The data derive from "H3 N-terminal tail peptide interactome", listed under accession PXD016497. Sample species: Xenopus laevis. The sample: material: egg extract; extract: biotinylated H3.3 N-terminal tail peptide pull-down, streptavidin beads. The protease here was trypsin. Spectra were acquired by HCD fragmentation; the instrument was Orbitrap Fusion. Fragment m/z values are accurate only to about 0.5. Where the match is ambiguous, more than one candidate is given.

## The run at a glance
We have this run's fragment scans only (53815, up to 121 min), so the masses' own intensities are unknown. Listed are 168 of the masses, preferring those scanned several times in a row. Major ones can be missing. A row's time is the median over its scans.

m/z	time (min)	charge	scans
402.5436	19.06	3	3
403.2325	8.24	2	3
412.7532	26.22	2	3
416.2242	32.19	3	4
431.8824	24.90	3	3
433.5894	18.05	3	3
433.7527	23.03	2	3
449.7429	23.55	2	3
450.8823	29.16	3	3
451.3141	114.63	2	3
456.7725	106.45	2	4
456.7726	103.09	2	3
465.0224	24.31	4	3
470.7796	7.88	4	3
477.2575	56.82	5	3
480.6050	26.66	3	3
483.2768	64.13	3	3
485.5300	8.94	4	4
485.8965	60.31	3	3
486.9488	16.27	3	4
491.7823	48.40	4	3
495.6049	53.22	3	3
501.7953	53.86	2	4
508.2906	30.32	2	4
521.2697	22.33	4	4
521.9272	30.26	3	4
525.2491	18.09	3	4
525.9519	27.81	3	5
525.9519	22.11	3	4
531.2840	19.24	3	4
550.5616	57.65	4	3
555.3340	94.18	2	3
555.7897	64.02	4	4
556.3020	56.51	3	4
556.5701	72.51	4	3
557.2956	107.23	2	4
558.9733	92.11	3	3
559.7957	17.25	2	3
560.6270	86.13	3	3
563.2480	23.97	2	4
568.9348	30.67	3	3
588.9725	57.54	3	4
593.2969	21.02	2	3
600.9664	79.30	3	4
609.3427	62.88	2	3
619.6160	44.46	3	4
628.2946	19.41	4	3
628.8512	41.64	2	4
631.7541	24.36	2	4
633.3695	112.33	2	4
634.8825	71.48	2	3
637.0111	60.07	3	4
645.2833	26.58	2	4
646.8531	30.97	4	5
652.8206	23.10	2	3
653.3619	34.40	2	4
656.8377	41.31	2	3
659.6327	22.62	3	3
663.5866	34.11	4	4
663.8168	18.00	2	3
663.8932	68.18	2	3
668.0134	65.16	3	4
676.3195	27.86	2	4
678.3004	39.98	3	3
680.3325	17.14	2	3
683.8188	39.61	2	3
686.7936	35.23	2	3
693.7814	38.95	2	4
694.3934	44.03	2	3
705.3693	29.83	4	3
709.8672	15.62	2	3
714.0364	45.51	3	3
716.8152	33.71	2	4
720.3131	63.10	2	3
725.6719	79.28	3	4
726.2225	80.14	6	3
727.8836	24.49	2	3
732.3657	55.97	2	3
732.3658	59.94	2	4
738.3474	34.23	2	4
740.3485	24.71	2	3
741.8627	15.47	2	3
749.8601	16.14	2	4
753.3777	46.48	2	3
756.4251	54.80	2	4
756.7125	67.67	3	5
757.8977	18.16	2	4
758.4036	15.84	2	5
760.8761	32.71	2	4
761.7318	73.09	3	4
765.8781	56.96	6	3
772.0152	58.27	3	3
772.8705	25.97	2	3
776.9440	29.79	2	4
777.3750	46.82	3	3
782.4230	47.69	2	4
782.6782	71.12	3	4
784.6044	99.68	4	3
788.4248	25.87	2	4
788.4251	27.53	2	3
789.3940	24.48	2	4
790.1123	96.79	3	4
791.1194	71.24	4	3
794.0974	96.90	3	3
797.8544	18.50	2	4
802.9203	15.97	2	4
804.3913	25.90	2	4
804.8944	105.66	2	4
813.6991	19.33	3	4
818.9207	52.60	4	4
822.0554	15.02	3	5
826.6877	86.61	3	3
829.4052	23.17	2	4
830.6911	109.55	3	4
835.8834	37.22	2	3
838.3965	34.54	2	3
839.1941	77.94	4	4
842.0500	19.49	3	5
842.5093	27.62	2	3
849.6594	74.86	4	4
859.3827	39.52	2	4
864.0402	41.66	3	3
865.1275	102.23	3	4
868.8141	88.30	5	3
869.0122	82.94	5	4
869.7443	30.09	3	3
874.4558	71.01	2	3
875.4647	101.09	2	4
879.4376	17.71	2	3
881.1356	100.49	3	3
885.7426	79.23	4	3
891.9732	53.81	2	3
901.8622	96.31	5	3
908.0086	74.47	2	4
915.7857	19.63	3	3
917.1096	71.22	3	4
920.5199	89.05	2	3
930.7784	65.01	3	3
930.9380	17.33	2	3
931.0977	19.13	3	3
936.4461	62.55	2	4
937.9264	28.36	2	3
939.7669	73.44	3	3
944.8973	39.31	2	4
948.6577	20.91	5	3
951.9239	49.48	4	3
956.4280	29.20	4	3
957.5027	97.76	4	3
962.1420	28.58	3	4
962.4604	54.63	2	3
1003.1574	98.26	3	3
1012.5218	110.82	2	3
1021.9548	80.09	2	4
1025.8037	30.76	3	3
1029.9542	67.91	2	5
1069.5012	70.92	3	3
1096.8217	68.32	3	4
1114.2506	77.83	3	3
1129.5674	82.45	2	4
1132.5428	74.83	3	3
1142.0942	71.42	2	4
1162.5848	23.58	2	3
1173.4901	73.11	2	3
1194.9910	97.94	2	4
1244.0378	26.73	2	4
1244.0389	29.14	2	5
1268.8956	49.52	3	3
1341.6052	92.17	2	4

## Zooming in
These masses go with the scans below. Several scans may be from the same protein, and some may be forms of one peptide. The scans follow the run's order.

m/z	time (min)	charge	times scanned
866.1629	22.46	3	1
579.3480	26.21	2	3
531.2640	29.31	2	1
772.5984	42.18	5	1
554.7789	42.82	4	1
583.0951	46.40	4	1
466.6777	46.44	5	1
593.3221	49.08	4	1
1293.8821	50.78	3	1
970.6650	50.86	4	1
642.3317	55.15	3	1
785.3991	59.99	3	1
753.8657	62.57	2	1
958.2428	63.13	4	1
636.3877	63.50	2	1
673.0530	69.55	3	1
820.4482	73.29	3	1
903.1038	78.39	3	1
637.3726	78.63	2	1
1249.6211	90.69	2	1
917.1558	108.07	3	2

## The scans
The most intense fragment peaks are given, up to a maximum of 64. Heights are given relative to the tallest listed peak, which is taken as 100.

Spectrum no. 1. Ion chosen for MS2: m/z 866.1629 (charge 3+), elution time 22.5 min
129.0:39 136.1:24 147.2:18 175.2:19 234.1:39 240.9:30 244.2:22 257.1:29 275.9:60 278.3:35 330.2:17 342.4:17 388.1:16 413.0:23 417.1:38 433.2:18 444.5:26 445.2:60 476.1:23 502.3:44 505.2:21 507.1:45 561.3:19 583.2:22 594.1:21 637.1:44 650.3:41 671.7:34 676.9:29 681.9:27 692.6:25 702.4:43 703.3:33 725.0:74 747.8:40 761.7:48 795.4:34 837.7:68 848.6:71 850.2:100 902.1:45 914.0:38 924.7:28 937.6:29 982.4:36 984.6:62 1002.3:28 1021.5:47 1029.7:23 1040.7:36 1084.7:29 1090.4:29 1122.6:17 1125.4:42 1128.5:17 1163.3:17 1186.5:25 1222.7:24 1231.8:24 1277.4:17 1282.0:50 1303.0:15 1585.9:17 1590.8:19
ID: unidentified

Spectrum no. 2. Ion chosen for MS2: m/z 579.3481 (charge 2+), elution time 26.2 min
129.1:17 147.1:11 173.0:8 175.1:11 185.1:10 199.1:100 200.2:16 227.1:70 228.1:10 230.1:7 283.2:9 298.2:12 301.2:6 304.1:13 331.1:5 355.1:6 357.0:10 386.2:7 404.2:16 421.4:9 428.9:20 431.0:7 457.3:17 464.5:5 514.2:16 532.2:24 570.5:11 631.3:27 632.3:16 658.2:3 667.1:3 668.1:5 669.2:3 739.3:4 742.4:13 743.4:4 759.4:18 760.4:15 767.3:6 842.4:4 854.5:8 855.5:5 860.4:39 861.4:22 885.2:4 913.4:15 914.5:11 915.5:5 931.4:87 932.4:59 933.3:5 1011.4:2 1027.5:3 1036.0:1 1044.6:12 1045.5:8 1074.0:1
ID: LLATQVQGTVK (0.99)
From: Y-box-binding protein 2-B (ybx2-b, P45441)
Fragment annotation: 129.1 = y1-H2O, 147.1 = y1, 199.1 = a2, 227.1 = b2, 298.2 = b3, 386.2 = y4-H2O, 404.2 = y4, 431.0 = y8++, 457.3 = y9-H2O++, 514.2 = y5-H2O, 532.2 = y5, 570.5 = precursor-H2O++, 631.3 = y6, 742.4 = y7-NH3, 743.4 = y7-NH3 isotope, 759.4 = y7, 842.4 = y8-H2O, 860.4 = y8, 861.4 = y8 isotope, 913.4 = y9-H2O, 931.4 = y9, 932.4 = y9 isotope, 1011.4 = b10, 1027.5 = y10-NH3, 1044.6 = y10, 1045.5 = y10 isotope

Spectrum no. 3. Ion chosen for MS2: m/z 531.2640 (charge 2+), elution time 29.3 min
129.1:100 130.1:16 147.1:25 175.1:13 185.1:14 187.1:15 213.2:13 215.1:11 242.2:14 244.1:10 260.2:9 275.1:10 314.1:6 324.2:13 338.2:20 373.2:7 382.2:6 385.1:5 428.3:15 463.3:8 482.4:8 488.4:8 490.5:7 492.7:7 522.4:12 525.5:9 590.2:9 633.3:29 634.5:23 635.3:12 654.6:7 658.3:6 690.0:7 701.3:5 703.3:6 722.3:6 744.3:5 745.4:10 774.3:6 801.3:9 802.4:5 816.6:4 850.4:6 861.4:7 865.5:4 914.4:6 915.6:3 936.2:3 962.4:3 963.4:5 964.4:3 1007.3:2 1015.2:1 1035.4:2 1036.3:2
ID: unidentified

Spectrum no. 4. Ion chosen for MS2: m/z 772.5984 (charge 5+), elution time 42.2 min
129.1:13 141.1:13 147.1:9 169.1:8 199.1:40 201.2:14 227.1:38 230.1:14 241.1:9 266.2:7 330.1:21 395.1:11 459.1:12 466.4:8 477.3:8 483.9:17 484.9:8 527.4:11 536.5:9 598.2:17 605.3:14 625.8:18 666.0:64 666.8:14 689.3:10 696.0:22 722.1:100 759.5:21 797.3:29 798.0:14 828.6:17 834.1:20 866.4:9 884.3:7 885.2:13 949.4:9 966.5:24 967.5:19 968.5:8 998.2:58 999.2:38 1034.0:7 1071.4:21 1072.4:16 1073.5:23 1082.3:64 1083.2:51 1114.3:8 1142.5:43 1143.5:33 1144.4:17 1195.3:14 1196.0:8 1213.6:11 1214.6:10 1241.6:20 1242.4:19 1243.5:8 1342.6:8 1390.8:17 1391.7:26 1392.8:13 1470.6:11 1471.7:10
ID: [Acetyl]-SEAEPRETEAVTQPEPAPEIHKPDIVPPRNQINK (0.99)
From: Y-box-binding protein 2-B (ybx2-b, P45441)
Fragment annotation: 129.1 = y1-H2O, 147.1 = y1, 241.1 = b2-H2O, 330.1 = b3, 459.1 = b4, 483.9 = y8++, 536.5 = b9++, 666.0 = y17+++, 696.0 = y12++, 722.1 = y19+++, 797.3 = y21+++, 828.6 = y14++, 885.2 = y15++, 949.4 = y8-NH3 or y16++, 966.5 = y8, 998.2 = y17++, 1034.0 = y18++, 1071.4 = b9, 1072.4 = b9 isotope, 1082.3 = y19++, 1142.5 = b10, 1143.5 = b10 isotope, 1195.3 = y21++, 1241.6 = b11, 1242.4 = b11 isotope, 1342.6 = b12, 1390.8 = y12, 1470.6 = b13, 1471.7 = b13 isotope

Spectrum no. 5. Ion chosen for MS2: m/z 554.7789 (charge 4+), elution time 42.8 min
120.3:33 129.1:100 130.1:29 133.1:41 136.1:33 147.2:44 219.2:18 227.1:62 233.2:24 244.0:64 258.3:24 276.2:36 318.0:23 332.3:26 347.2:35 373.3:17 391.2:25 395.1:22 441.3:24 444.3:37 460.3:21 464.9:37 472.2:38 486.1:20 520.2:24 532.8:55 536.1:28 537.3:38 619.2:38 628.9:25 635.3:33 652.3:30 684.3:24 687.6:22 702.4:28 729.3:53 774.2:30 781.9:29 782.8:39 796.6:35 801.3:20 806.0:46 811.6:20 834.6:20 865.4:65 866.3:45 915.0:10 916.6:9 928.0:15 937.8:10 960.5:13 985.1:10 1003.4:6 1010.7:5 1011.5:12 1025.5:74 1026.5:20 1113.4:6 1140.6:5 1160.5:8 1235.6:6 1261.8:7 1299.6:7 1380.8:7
ID: no confident match

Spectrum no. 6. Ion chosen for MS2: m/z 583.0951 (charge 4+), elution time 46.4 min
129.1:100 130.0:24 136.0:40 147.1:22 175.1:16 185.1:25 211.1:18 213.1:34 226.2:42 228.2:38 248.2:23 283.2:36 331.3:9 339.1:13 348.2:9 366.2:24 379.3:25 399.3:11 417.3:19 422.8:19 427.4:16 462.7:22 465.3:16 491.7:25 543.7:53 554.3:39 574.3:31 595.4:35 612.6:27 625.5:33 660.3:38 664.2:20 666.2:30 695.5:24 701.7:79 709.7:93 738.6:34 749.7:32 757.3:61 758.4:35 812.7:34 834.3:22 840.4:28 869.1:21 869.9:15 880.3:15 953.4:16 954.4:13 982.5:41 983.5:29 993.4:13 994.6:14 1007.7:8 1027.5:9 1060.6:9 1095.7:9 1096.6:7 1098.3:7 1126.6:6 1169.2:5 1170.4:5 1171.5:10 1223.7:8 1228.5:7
ID: VQIDHISSLIKLPKPEVERK (0.99)
From: PCI domain-containing protein (XELAEV_18046070mg, A0A974BSZ1)
Fragment annotation: 129.1 = y1-H2O, 147.1 = y1, 211.1 = b2-NH3, 228.2 = b2, 379.3 = y6++, 491.7 = y8++, 554.3 = b10++, 612.6 = y10++, 625.5 = y16+++, 660.3 = y5, 701.7 = y18+++, 757.3 = y6, 758.4 = y6 isotope, 812.7 = y14++, 869.1 = y15++, 880.3 = b8, 982.5 = y8, 983.5 = y8 isotope, 993.4 = b9, 1095.7 = y9, 1096.6 = y9 isotope, 1223.7 = y10

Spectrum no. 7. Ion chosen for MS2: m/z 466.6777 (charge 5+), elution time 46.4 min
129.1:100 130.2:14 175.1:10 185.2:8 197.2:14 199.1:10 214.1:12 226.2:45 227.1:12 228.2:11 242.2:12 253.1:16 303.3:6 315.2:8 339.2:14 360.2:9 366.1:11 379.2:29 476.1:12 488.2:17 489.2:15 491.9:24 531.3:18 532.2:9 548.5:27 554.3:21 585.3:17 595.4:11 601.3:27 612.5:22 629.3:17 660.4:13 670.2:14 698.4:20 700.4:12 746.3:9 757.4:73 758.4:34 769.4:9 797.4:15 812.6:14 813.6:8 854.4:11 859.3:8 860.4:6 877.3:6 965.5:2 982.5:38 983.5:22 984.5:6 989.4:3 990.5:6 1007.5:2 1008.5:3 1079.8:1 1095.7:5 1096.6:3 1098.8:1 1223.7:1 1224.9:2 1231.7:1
Same neutral mass as scan 6, at another charge and at about the same time. The peaks in common include that scan's y6, y6++, y8, y8++, y9, y10, y10++ and y14++.
ID: VQIDHISSLIKLPKPEVERK (0.99)
From: PCI domain-containing protein (XELAEV_18046070mg, A0A974BSZ1)
Fragment annotation: 129.1 = y1-H2O, 303.3 = y2, 379.2 = y6++, 491.9 = y8++, 531.3 = y4, 548.5 = y9++, 554.3 = b10++, 612.5 = y10++, 660.4 = y5, 757.4 = y6, 758.4 = y6 isotope, 769.4 = y13++, 812.6 = y14++, 982.5 = y8, 983.5 = y8 isotope, 1095.7 = y9, 1096.6 = y9 isotope, 1223.7 = y10

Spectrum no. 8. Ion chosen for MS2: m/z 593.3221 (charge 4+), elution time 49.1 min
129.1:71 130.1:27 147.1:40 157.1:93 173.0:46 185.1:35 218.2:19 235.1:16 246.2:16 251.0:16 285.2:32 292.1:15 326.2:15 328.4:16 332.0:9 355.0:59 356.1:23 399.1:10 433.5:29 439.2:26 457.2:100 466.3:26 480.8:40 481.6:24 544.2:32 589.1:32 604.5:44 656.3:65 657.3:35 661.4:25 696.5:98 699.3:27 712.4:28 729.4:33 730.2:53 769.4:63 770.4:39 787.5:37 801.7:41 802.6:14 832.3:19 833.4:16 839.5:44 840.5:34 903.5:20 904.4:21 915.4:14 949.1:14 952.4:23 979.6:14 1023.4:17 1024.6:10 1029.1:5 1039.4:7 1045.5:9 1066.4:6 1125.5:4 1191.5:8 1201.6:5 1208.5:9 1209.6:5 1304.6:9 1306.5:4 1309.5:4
ID: ALTDYKAELRDDPIISTHLAK (0.99)
From: PCI domain-containing protein (XELAEV_18046070mg, A0A974BSZ1)
Fragment annotation: 129.1 = y1-H2O, 147.1 = y1, 157.1 = a2, 185.1 = b2, 218.2 = y2, 285.2 = y5++, 589.1 = precursor-H2O++++, 656.3 = y6, 657.3 = y6 isotope, 696.5 = b12++, 729.4 = y19+++, 769.4 = y7, 770.4 = y7 isotope, 801.7 = b14++, 904.4 = y16++, 952.4 = b17++, 979.6 = y9, 1191.5 = y11-H2O

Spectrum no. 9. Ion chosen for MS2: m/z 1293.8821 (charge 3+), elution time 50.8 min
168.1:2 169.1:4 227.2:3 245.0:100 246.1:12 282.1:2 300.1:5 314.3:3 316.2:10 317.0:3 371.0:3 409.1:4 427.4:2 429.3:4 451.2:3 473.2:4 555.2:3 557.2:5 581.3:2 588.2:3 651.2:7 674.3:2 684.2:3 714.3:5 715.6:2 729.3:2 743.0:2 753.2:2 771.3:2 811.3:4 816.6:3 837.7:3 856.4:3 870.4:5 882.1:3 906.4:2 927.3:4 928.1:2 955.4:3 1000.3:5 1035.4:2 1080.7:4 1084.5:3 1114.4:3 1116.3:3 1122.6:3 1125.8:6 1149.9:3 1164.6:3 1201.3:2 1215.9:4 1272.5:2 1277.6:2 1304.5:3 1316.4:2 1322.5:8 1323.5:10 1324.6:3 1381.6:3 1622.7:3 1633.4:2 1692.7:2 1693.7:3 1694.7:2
ID: AEPSEHPASEEGTPSDAPTDDGAPVETSEAGVEDTTAPE (0.90)
From: Y-box-binding protein 2-B (ybx2-b, P45441)
Fragment annotation: 245.0 = y2, 316.2 = y3, 651.2 = b6, 811.3 = b16++, 906.4 = b9, 1035.4 = b10, 1304.5 = b13-H2O, 1322.5 = b13, 1381.6 = b28++, 1692.7 = b17, 1693.7 = b17 isotope

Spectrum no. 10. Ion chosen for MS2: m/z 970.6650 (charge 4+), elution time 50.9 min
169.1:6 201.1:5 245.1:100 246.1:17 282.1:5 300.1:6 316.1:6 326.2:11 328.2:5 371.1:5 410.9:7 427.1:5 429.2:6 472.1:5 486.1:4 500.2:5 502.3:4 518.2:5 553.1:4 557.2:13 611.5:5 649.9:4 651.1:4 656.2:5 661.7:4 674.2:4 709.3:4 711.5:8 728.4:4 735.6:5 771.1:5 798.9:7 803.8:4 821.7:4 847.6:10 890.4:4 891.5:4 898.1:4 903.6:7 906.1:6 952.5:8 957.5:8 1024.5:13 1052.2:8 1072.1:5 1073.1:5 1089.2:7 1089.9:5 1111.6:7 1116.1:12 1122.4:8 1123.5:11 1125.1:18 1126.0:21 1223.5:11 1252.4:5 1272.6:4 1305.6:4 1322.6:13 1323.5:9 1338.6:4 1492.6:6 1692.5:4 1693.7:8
Same neutral mass as scan 9, in a different charge state and at about the same time. The peaks in common include scan 9's b6, b13, b17, y2 and y3.
ID: AEPSEHPASEEGTPSDAPTDDGAPVETSEAGVEDTTAPE (0.90)
From: Y-box-binding protein 2-B (ybx2-b, P45441)
Fragment annotation: 201.1 = b2, 245.1 = y2, 316.1 = y3, 326.2 = b6++, 500.2 = y5-H2O, 651.1 = b6, 1052.2 = b21-H2O++, 1116.1 = b23-H2O++, 1125.1 = b23++, 1223.5 = b25++, 1322.6 = b13, 1323.5 = b13 isotope, 1692.5 = b17

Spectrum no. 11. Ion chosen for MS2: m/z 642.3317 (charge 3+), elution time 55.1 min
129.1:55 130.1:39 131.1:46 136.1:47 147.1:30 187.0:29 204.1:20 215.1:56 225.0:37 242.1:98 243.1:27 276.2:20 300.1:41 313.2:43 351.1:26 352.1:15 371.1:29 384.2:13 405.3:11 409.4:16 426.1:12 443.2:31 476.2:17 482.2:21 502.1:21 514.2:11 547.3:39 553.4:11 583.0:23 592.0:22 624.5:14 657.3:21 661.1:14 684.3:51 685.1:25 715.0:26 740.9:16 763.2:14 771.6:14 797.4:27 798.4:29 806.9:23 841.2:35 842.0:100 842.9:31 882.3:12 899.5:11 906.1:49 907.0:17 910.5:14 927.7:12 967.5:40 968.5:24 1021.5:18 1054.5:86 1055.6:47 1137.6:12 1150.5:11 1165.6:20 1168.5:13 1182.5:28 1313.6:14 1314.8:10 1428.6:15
ID: LQAALDMQSGIIHAAEEK (0.99)
From: PCI domain-containing protein (XELAEV_18046070mg, A0A974BSZ1)
Fragment annotation: 129.1 = y1-H2O, 147.1 = y1, 242.1 = b2, 276.2 = y2, 313.2 = b3, 384.2 = b4, 405.3 = y3, 476.2 = y4, 547.3 = y5, 592.0 = y11++, 657.3 = y12++, 684.3 = y6, 685.1 = y6 isotope, 715.0 = y13++, 771.6 = y14++, 797.4 = y7, 806.9 = y15++, 906.1 = y17++, 910.5 = y8, 967.5 = y9, 968.5 = y9 isotope, 1054.5 = y10, 1055.6 = y10 isotope, 1165.6 = y11-NH3, 1182.5 = y11, 1313.6 = y12, 1314.8 = y12 isotope, 1428.6 = y13

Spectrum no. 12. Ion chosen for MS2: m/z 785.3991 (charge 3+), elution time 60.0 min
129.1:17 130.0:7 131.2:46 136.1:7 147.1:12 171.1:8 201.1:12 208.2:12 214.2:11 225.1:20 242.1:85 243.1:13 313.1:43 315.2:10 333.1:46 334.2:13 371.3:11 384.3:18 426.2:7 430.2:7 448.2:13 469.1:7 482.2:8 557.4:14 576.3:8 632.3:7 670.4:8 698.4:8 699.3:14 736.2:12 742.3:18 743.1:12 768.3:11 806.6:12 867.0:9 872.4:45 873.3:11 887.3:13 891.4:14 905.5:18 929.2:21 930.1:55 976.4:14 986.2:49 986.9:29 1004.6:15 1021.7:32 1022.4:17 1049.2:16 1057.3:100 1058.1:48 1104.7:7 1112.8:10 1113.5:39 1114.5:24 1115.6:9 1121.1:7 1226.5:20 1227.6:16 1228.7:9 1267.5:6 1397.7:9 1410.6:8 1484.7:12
Compared with scan 11, the neutral mass is about 429.20 Da heavier. The peaks in common include that scan's b2, b3, b4 and y1. Shifted by that mass, divided by the ion's charge: scan 11's y4 to 905.5 (y7 here), y5 to 976.4 (y8 here), y6 to 1113.5 (y9 here), y7 to 1226.5 (y10 here), y11++ to 806.6 (y14++ here).
ID: LQAALDMQSGIIHAAEEKDWK (0.99)
From: PCI domain-containing protein (XELAEV_18046070mg, A0A974BSZ1)
Fragment annotation: 129.1 = y1-H2O, 147.1 = y1, 214.2 = a2, 225.1 = b2-NH3, 242.1 = b2, 313.1 = b3, 315.2 = y2-H2O, 333.1 = y2, 384.3 = b4, 430.2 = y3-H2O, 448.2 = y3, 557.4 = y9++, 576.3 = y4, 670.4 = y11++, 742.3 = y13++, 806.6 = y14++, 887.3 = y7-H2O, 905.5 = y7, 929.2 = y16++, 976.4 = y8, 986.2 = y17++, 1021.7 = y18++, 1057.3 = y19++, 1104.7 = b20++, 1113.5 = y9, 1114.5 = y9 isotope, 1121.1 = y20++, 1226.5 = y10, 1227.6 = y10 isotope

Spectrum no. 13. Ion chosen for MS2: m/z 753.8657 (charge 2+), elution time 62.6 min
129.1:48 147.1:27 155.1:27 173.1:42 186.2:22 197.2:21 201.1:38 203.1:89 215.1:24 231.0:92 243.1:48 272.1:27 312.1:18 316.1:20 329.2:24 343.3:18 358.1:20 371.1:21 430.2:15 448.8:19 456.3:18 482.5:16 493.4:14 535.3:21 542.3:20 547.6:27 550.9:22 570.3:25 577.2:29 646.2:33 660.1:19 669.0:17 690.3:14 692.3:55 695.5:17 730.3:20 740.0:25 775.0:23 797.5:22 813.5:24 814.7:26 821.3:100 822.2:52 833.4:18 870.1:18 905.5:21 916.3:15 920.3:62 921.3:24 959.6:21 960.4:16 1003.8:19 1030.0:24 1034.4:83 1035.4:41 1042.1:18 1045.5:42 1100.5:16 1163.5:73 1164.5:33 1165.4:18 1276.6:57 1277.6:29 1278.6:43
ID: VMLENVEDFTGPR (0.99)
From: Signal peptidase complex subunit 3 (spcs3.L, Q6IP12)
Fragment annotation: 203.1 = a2, 231.0 = b2, 272.1 = y2, 312.1 = y3-NH3, 316.1 = a3, 329.2 = y3, 430.2 = y4, 570.3 = b5-NH3, 577.2 = y5, 692.3 = y6, 821.3 = y7, 822.2 = y7 isotope, 920.3 = y8, 921.3 = y8 isotope, 1034.4 = y9, 1035.4 = y9 isotope, 1163.5 = y10, 1164.5 = y10 isotope, 1276.6 = y11, 1277.6 = y11 isotope

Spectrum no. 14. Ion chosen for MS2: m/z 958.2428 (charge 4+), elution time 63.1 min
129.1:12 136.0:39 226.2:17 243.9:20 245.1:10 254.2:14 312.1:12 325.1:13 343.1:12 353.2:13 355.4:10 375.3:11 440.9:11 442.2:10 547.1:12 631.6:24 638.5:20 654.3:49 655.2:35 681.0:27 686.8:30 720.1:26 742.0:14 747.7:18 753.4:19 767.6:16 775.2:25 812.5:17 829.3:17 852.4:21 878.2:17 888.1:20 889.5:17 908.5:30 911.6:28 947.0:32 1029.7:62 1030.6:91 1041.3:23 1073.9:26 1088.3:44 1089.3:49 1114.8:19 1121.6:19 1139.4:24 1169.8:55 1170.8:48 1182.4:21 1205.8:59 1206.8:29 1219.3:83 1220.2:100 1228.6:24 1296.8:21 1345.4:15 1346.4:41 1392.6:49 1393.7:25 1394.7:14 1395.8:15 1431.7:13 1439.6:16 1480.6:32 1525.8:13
ID: IRRPHDYQPLPGMSENPSVYVPGVVSTVVPDSAHK with an M+1 precursor (0.80) or IRRPHDYQPLPGMSEN[Deamidated]PSVYVPGVVSTVVPDSAHK (0.05)
From: Splicing factor U2AF subunit (u2af2.S, A0A1L8FGS2)
Fragment annotation, assuming the first: 129.1 = y1-H2O, 136.0 = immonium Y, 355.4 = y3, 442.2 = y4, 654.3 = y6, 753.4 = y7, 775.2 = b6, 852.4 = y8, 889.5 = b15++ or y26+++, 1088.3 = b19++, 1139.4 = y11, 1169.8 = b20++, 1219.3 = b21++, 1228.6 = y24++ or b34+++, 1392.6 = y14, 1393.7 = y14 isotope

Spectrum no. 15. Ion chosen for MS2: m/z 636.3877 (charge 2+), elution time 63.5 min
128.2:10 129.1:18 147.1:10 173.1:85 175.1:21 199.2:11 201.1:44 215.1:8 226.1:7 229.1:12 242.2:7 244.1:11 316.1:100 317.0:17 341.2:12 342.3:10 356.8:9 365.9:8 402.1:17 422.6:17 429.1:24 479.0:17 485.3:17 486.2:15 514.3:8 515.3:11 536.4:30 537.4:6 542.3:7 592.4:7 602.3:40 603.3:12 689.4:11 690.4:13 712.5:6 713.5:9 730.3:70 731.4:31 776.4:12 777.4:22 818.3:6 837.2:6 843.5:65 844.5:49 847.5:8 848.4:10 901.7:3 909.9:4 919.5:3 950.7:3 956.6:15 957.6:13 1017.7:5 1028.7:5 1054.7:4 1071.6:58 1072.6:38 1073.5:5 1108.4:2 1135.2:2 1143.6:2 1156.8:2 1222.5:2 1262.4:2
ID: SIDILQSIVKR (0.99)
From: PCI domain-containing protein (XELAEV_18046070mg, A0A974BSZ1)
Fragment annotation: 173.1 = a2, 175.1 = y1, 201.1 = b2, 316.1 = b3, 356.8 = y6-H2O++, 365.9 = y6++, 402.1 = y3, 429.1 = b4, 479.0 = y8++, 514.3 = a5, 515.3 = y4, 536.4 = y9++, 542.3 = b5, 602.3 = y5, 603.3 = y5 isotope, 712.5 = y6-H2O, 730.3 = y6, 731.4 = y6 isotope, 843.5 = y7, 956.6 = y8, 1054.7 = y9-NH3, 1071.6 = y9, 1072.6 = y9 isotope

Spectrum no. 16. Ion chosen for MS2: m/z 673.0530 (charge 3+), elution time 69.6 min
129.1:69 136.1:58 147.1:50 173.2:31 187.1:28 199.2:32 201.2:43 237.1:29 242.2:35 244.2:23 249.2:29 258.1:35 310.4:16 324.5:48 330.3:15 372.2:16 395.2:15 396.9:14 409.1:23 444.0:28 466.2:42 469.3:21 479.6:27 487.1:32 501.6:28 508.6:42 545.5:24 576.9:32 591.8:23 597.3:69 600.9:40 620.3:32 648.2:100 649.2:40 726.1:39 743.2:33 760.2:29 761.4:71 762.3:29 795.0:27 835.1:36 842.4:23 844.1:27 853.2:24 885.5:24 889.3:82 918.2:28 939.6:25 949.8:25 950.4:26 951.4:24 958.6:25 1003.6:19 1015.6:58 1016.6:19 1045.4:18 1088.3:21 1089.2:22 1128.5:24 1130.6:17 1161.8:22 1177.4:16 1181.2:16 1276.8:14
ID: RYQEALQLGSQLLKELK (0.99)
From: PCI domain-containing protein (XELAEV_18046070mg, A0A974BSZ1)
Fragment annotation: 129.1 = a1 or y1-H2O, 136.1 = immonium Y, 147.1 = y1, 242.2 = y2-H2O, 324.5 = b5++, 479.6 = y8++, 501.6 = b8++, 508.6 = y9++, 648.2 = b5, 649.2 = b5 isotope, 761.4 = b6, 762.3 = b6 isotope, 889.3 = b7, 958.6 = y8, 1015.6 = y9, 1016.6 = y9 isotope, 1128.5 = y10 or b10-H2O

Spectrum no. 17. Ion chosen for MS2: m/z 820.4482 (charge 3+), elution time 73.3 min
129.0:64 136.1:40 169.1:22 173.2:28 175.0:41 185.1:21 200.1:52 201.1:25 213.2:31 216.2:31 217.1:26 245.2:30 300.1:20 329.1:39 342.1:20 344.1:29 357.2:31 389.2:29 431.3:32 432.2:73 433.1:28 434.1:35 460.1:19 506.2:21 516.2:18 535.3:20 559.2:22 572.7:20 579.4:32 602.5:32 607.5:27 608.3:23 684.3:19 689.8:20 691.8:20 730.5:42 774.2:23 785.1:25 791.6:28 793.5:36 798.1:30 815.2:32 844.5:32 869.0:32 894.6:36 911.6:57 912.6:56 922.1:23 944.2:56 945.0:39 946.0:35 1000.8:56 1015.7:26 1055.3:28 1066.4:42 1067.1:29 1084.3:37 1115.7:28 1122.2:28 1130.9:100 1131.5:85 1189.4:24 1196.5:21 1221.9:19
Against scan 15, the neutral mass is about 1187.56 Da heavier. Shared peaks include that scan's y1, y5 and y6.
ID: AQEMLVSDRSASIDILQSIVKR (0.99)
From: PCI domain-containing protein (XELAEV_18046070mg, A0A974BSZ1)
Fragment annotation: 175.0 = y1, 200.1 = b2, 329.1 = b3, 460.1 = b4, 516.2 = b9++, 559.2 = b10++, 602.5 = y5, 730.5 = y6, 793.5 = y14++, 894.6 = y16++, 944.2 = y17++, 1000.8 = y18++, 1066.4 = y19++, 1130.9 = y20++

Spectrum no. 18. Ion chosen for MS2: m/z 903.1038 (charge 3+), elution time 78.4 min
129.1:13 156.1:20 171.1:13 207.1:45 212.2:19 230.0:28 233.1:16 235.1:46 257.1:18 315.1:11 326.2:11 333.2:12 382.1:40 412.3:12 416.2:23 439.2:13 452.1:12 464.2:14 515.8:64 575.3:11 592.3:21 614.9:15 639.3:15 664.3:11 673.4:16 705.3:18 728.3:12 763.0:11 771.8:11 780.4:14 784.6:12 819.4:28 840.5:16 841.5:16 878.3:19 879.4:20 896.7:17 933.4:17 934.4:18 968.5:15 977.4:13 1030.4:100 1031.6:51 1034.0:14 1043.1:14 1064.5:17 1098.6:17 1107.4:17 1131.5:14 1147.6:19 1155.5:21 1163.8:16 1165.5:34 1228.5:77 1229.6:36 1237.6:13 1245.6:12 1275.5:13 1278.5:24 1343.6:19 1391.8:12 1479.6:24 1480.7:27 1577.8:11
ID: SFFLQEYLHQADPTPNNIQMASR (0.99)
From: Large proline-rich protein bag6-B (Bag6-b, Q6PA26)
Fragment annotation: 207.1 = a2, 235.1 = b2, 315.1 = y3-H2O, 333.2 = y3, 382.1 = b3, 464.2 = y4, 515.8 = y9++, 592.3 = y5, 614.9 = y11++, 705.3 = y6, 763.0 = y14-H2O++, 771.8 = y14++, 819.4 = y7, 840.5 = y15++, 879.4 = b15-NH3++ or b15-H2O++, 933.4 = y8, 1030.4 = y9, 1031.6 = y9 isotope, 1034.0 = y18-H2O++, 1043.1 = y18++, 1107.4 = y19++, 1131.5 = y10, 1163.8 = y20++, 1165.5 = b9, 1228.5 = y11, 1229.6 = y11 isotope, 1237.6 = y21++, 1275.5 = b10-H2O, 1343.6 = y12, 1479.6 = b12, 1480.7 = b12 isotope

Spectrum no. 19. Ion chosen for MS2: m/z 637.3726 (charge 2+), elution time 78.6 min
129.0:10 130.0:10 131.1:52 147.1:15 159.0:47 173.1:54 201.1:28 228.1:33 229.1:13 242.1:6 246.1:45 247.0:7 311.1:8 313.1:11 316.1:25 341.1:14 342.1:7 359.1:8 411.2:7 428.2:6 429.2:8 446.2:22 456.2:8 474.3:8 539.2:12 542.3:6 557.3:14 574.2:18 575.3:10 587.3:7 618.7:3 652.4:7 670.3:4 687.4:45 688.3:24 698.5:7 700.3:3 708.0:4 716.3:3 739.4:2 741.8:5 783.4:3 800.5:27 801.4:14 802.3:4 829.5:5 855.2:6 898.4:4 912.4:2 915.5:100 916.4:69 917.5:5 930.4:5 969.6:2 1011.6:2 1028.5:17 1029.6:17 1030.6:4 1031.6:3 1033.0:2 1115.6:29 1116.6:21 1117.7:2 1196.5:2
ID: SASIDILQSIVK (0.99)
From: PCI domain-containing protein (XELAEV_18046070mg, A0A974BSZ1)
Fragment annotation: 129.0 = y1-H2O, 131.1 = a2, 147.1 = y1, 159.0 = b2, 228.1 = b3-H2O or y2-H2O, 246.1 = y2 or b3, 341.1 = b4-H2O or y3-H2O, 428.2 = y4-H2O, 429.2 = y4-NH3, 446.2 = y4, 456.2 = b5-H2O, 557.3 = y5-NH3, 574.2 = y5, 587.3 = b6, 670.3 = y6-NH3, 687.4 = y6, 688.3 = y6 isotope, 700.3 = b7, 783.4 = y7-NH3, 800.5 = y7, 801.4 = y7 isotope, 915.5 = y8, 916.4 = y8 isotope, 1028.5 = y9 or b10, 1115.6 = y10, 1116.6 = y10 isotope

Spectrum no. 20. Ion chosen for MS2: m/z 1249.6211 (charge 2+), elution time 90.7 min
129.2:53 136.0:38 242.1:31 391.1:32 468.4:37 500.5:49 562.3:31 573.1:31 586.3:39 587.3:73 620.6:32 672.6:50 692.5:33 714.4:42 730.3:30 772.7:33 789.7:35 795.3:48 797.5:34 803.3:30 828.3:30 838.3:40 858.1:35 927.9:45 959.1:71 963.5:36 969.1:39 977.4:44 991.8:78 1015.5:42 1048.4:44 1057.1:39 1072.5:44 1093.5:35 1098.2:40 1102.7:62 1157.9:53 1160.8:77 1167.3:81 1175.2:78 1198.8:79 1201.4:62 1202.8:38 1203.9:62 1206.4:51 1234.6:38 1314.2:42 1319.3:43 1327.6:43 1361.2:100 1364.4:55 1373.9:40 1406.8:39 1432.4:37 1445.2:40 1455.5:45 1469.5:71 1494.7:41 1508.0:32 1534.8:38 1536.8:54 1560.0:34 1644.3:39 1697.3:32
ID: unidentified

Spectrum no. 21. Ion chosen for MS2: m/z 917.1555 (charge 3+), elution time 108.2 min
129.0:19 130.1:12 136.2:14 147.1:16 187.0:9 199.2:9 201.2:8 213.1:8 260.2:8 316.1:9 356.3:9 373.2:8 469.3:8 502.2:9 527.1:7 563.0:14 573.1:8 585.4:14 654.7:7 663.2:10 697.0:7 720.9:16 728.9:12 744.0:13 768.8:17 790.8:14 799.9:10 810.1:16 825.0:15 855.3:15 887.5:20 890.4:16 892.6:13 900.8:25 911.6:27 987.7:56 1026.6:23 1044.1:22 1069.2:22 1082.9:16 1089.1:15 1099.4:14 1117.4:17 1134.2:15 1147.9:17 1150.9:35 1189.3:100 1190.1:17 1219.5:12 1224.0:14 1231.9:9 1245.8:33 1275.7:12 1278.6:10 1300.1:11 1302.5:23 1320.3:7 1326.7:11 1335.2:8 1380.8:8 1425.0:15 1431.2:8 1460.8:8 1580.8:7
ID: HEMEDTTVPEIQRTNLGNVVLLLK (0.75)
From: RNA helicase (dhx16.S, A0A974H6J7), if the peptide is right
Fragment annotation: 129.0 = y1-H2O, 147.1 = y1, 187.0 = y3++, 260.2 = y2, 373.2 = y3, 469.3 = y4-NH3, 527.1 = b4, 585.4 = y5, 697.0 = b12-H2O++, 790.8 = y14++, 855.3 = y15++ or y8, 1082.9 = b19++ or y10, 1189.3 = b21++, 1245.8 = b22++, 1302.5 = b23++, 1580.8 = y14

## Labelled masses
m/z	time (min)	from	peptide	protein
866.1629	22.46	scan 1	unknown	-
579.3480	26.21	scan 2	LLATQVQGTVK	ybx2-b
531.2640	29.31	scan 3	unknown	-
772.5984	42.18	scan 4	[Acetyl]-SEAEPRETEAVTQPEPAPEIHKPDIVPPRNQINK	ybx2-b
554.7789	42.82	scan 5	unknown	-
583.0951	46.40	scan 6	VQIDHISSLIKLPKPEVERK	PCI domain-containing protein (A0A974BSZ1)
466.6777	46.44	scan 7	VQIDHISSLIKLPKPEVERK	PCI domain-containing protein (A0A974BSZ1)
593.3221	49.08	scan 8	ALTDYKAELRDDPIISTHLAK	PCI domain-containing protein (A0A974BSZ1)
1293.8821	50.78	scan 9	AEPSEHPASEEGTPSDAPTDDGAPVETSEAGVEDTTAPE	ybx2-b
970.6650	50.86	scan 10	AEPSEHPASEEGTPSDAPTDDGAPVETSEAGVEDTTAPE	ybx2-b
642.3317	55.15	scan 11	LQAALDMQSGIIHAAEEK	PCI domain-containing protein (A0A974BSZ1)
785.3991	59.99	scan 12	LQAALDMQSGIIHAAEEKDWK	PCI domain-containing protein (A0A974BSZ1)
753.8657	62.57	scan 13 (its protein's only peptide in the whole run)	VMLENVEDFTGPR	spcs3.L (rests on one peptide)
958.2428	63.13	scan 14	IRRPHDYQPLPGMSENPSVYVPGVVSTVVPDSAHK with an M+1 precursor (modification uncertain)	u2af2.S
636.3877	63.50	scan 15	SIDILQSIVKR	PCI domain-containing protein (A0A974BSZ1)
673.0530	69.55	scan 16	RYQEALQLGSQLLKELK	PCI domain-containing protein (A0A974BSZ1)
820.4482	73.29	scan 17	AQEMLVSDRSASIDILQSIVKR	PCI domain-containing protein (A0A974BSZ1)
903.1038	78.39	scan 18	SFFLQEYLHQADPTPNNIQMASR	Bag6-b
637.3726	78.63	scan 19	SASIDILQSIVK	PCI domain-containing protein (A0A974BSZ1)
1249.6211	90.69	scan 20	unknown	-
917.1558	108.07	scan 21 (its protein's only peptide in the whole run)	HEMEDTTVPEIQRTNLGNVVLLLK (uncertain)	dhx16.S, if the peptide is right (rests on one peptide)

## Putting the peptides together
- Scans 2, 4, 9 and 10: 3 peptides of Y-box-binding protein 2-B (ybx2-b, P45441). These scans cover residues 2-35, 37-47 and 286-324 of its 324 residues.
- Scans 6, 7, 8, 11, 12, 15, 16, 17 and 19: 8 peptides of PCI domain-containing protein (XELAEV_18046070mg, A0A974BSZ1). These scans cover residues 12-33, 142-158, 206-226, 305-325 and 345-364 of its 422 residues.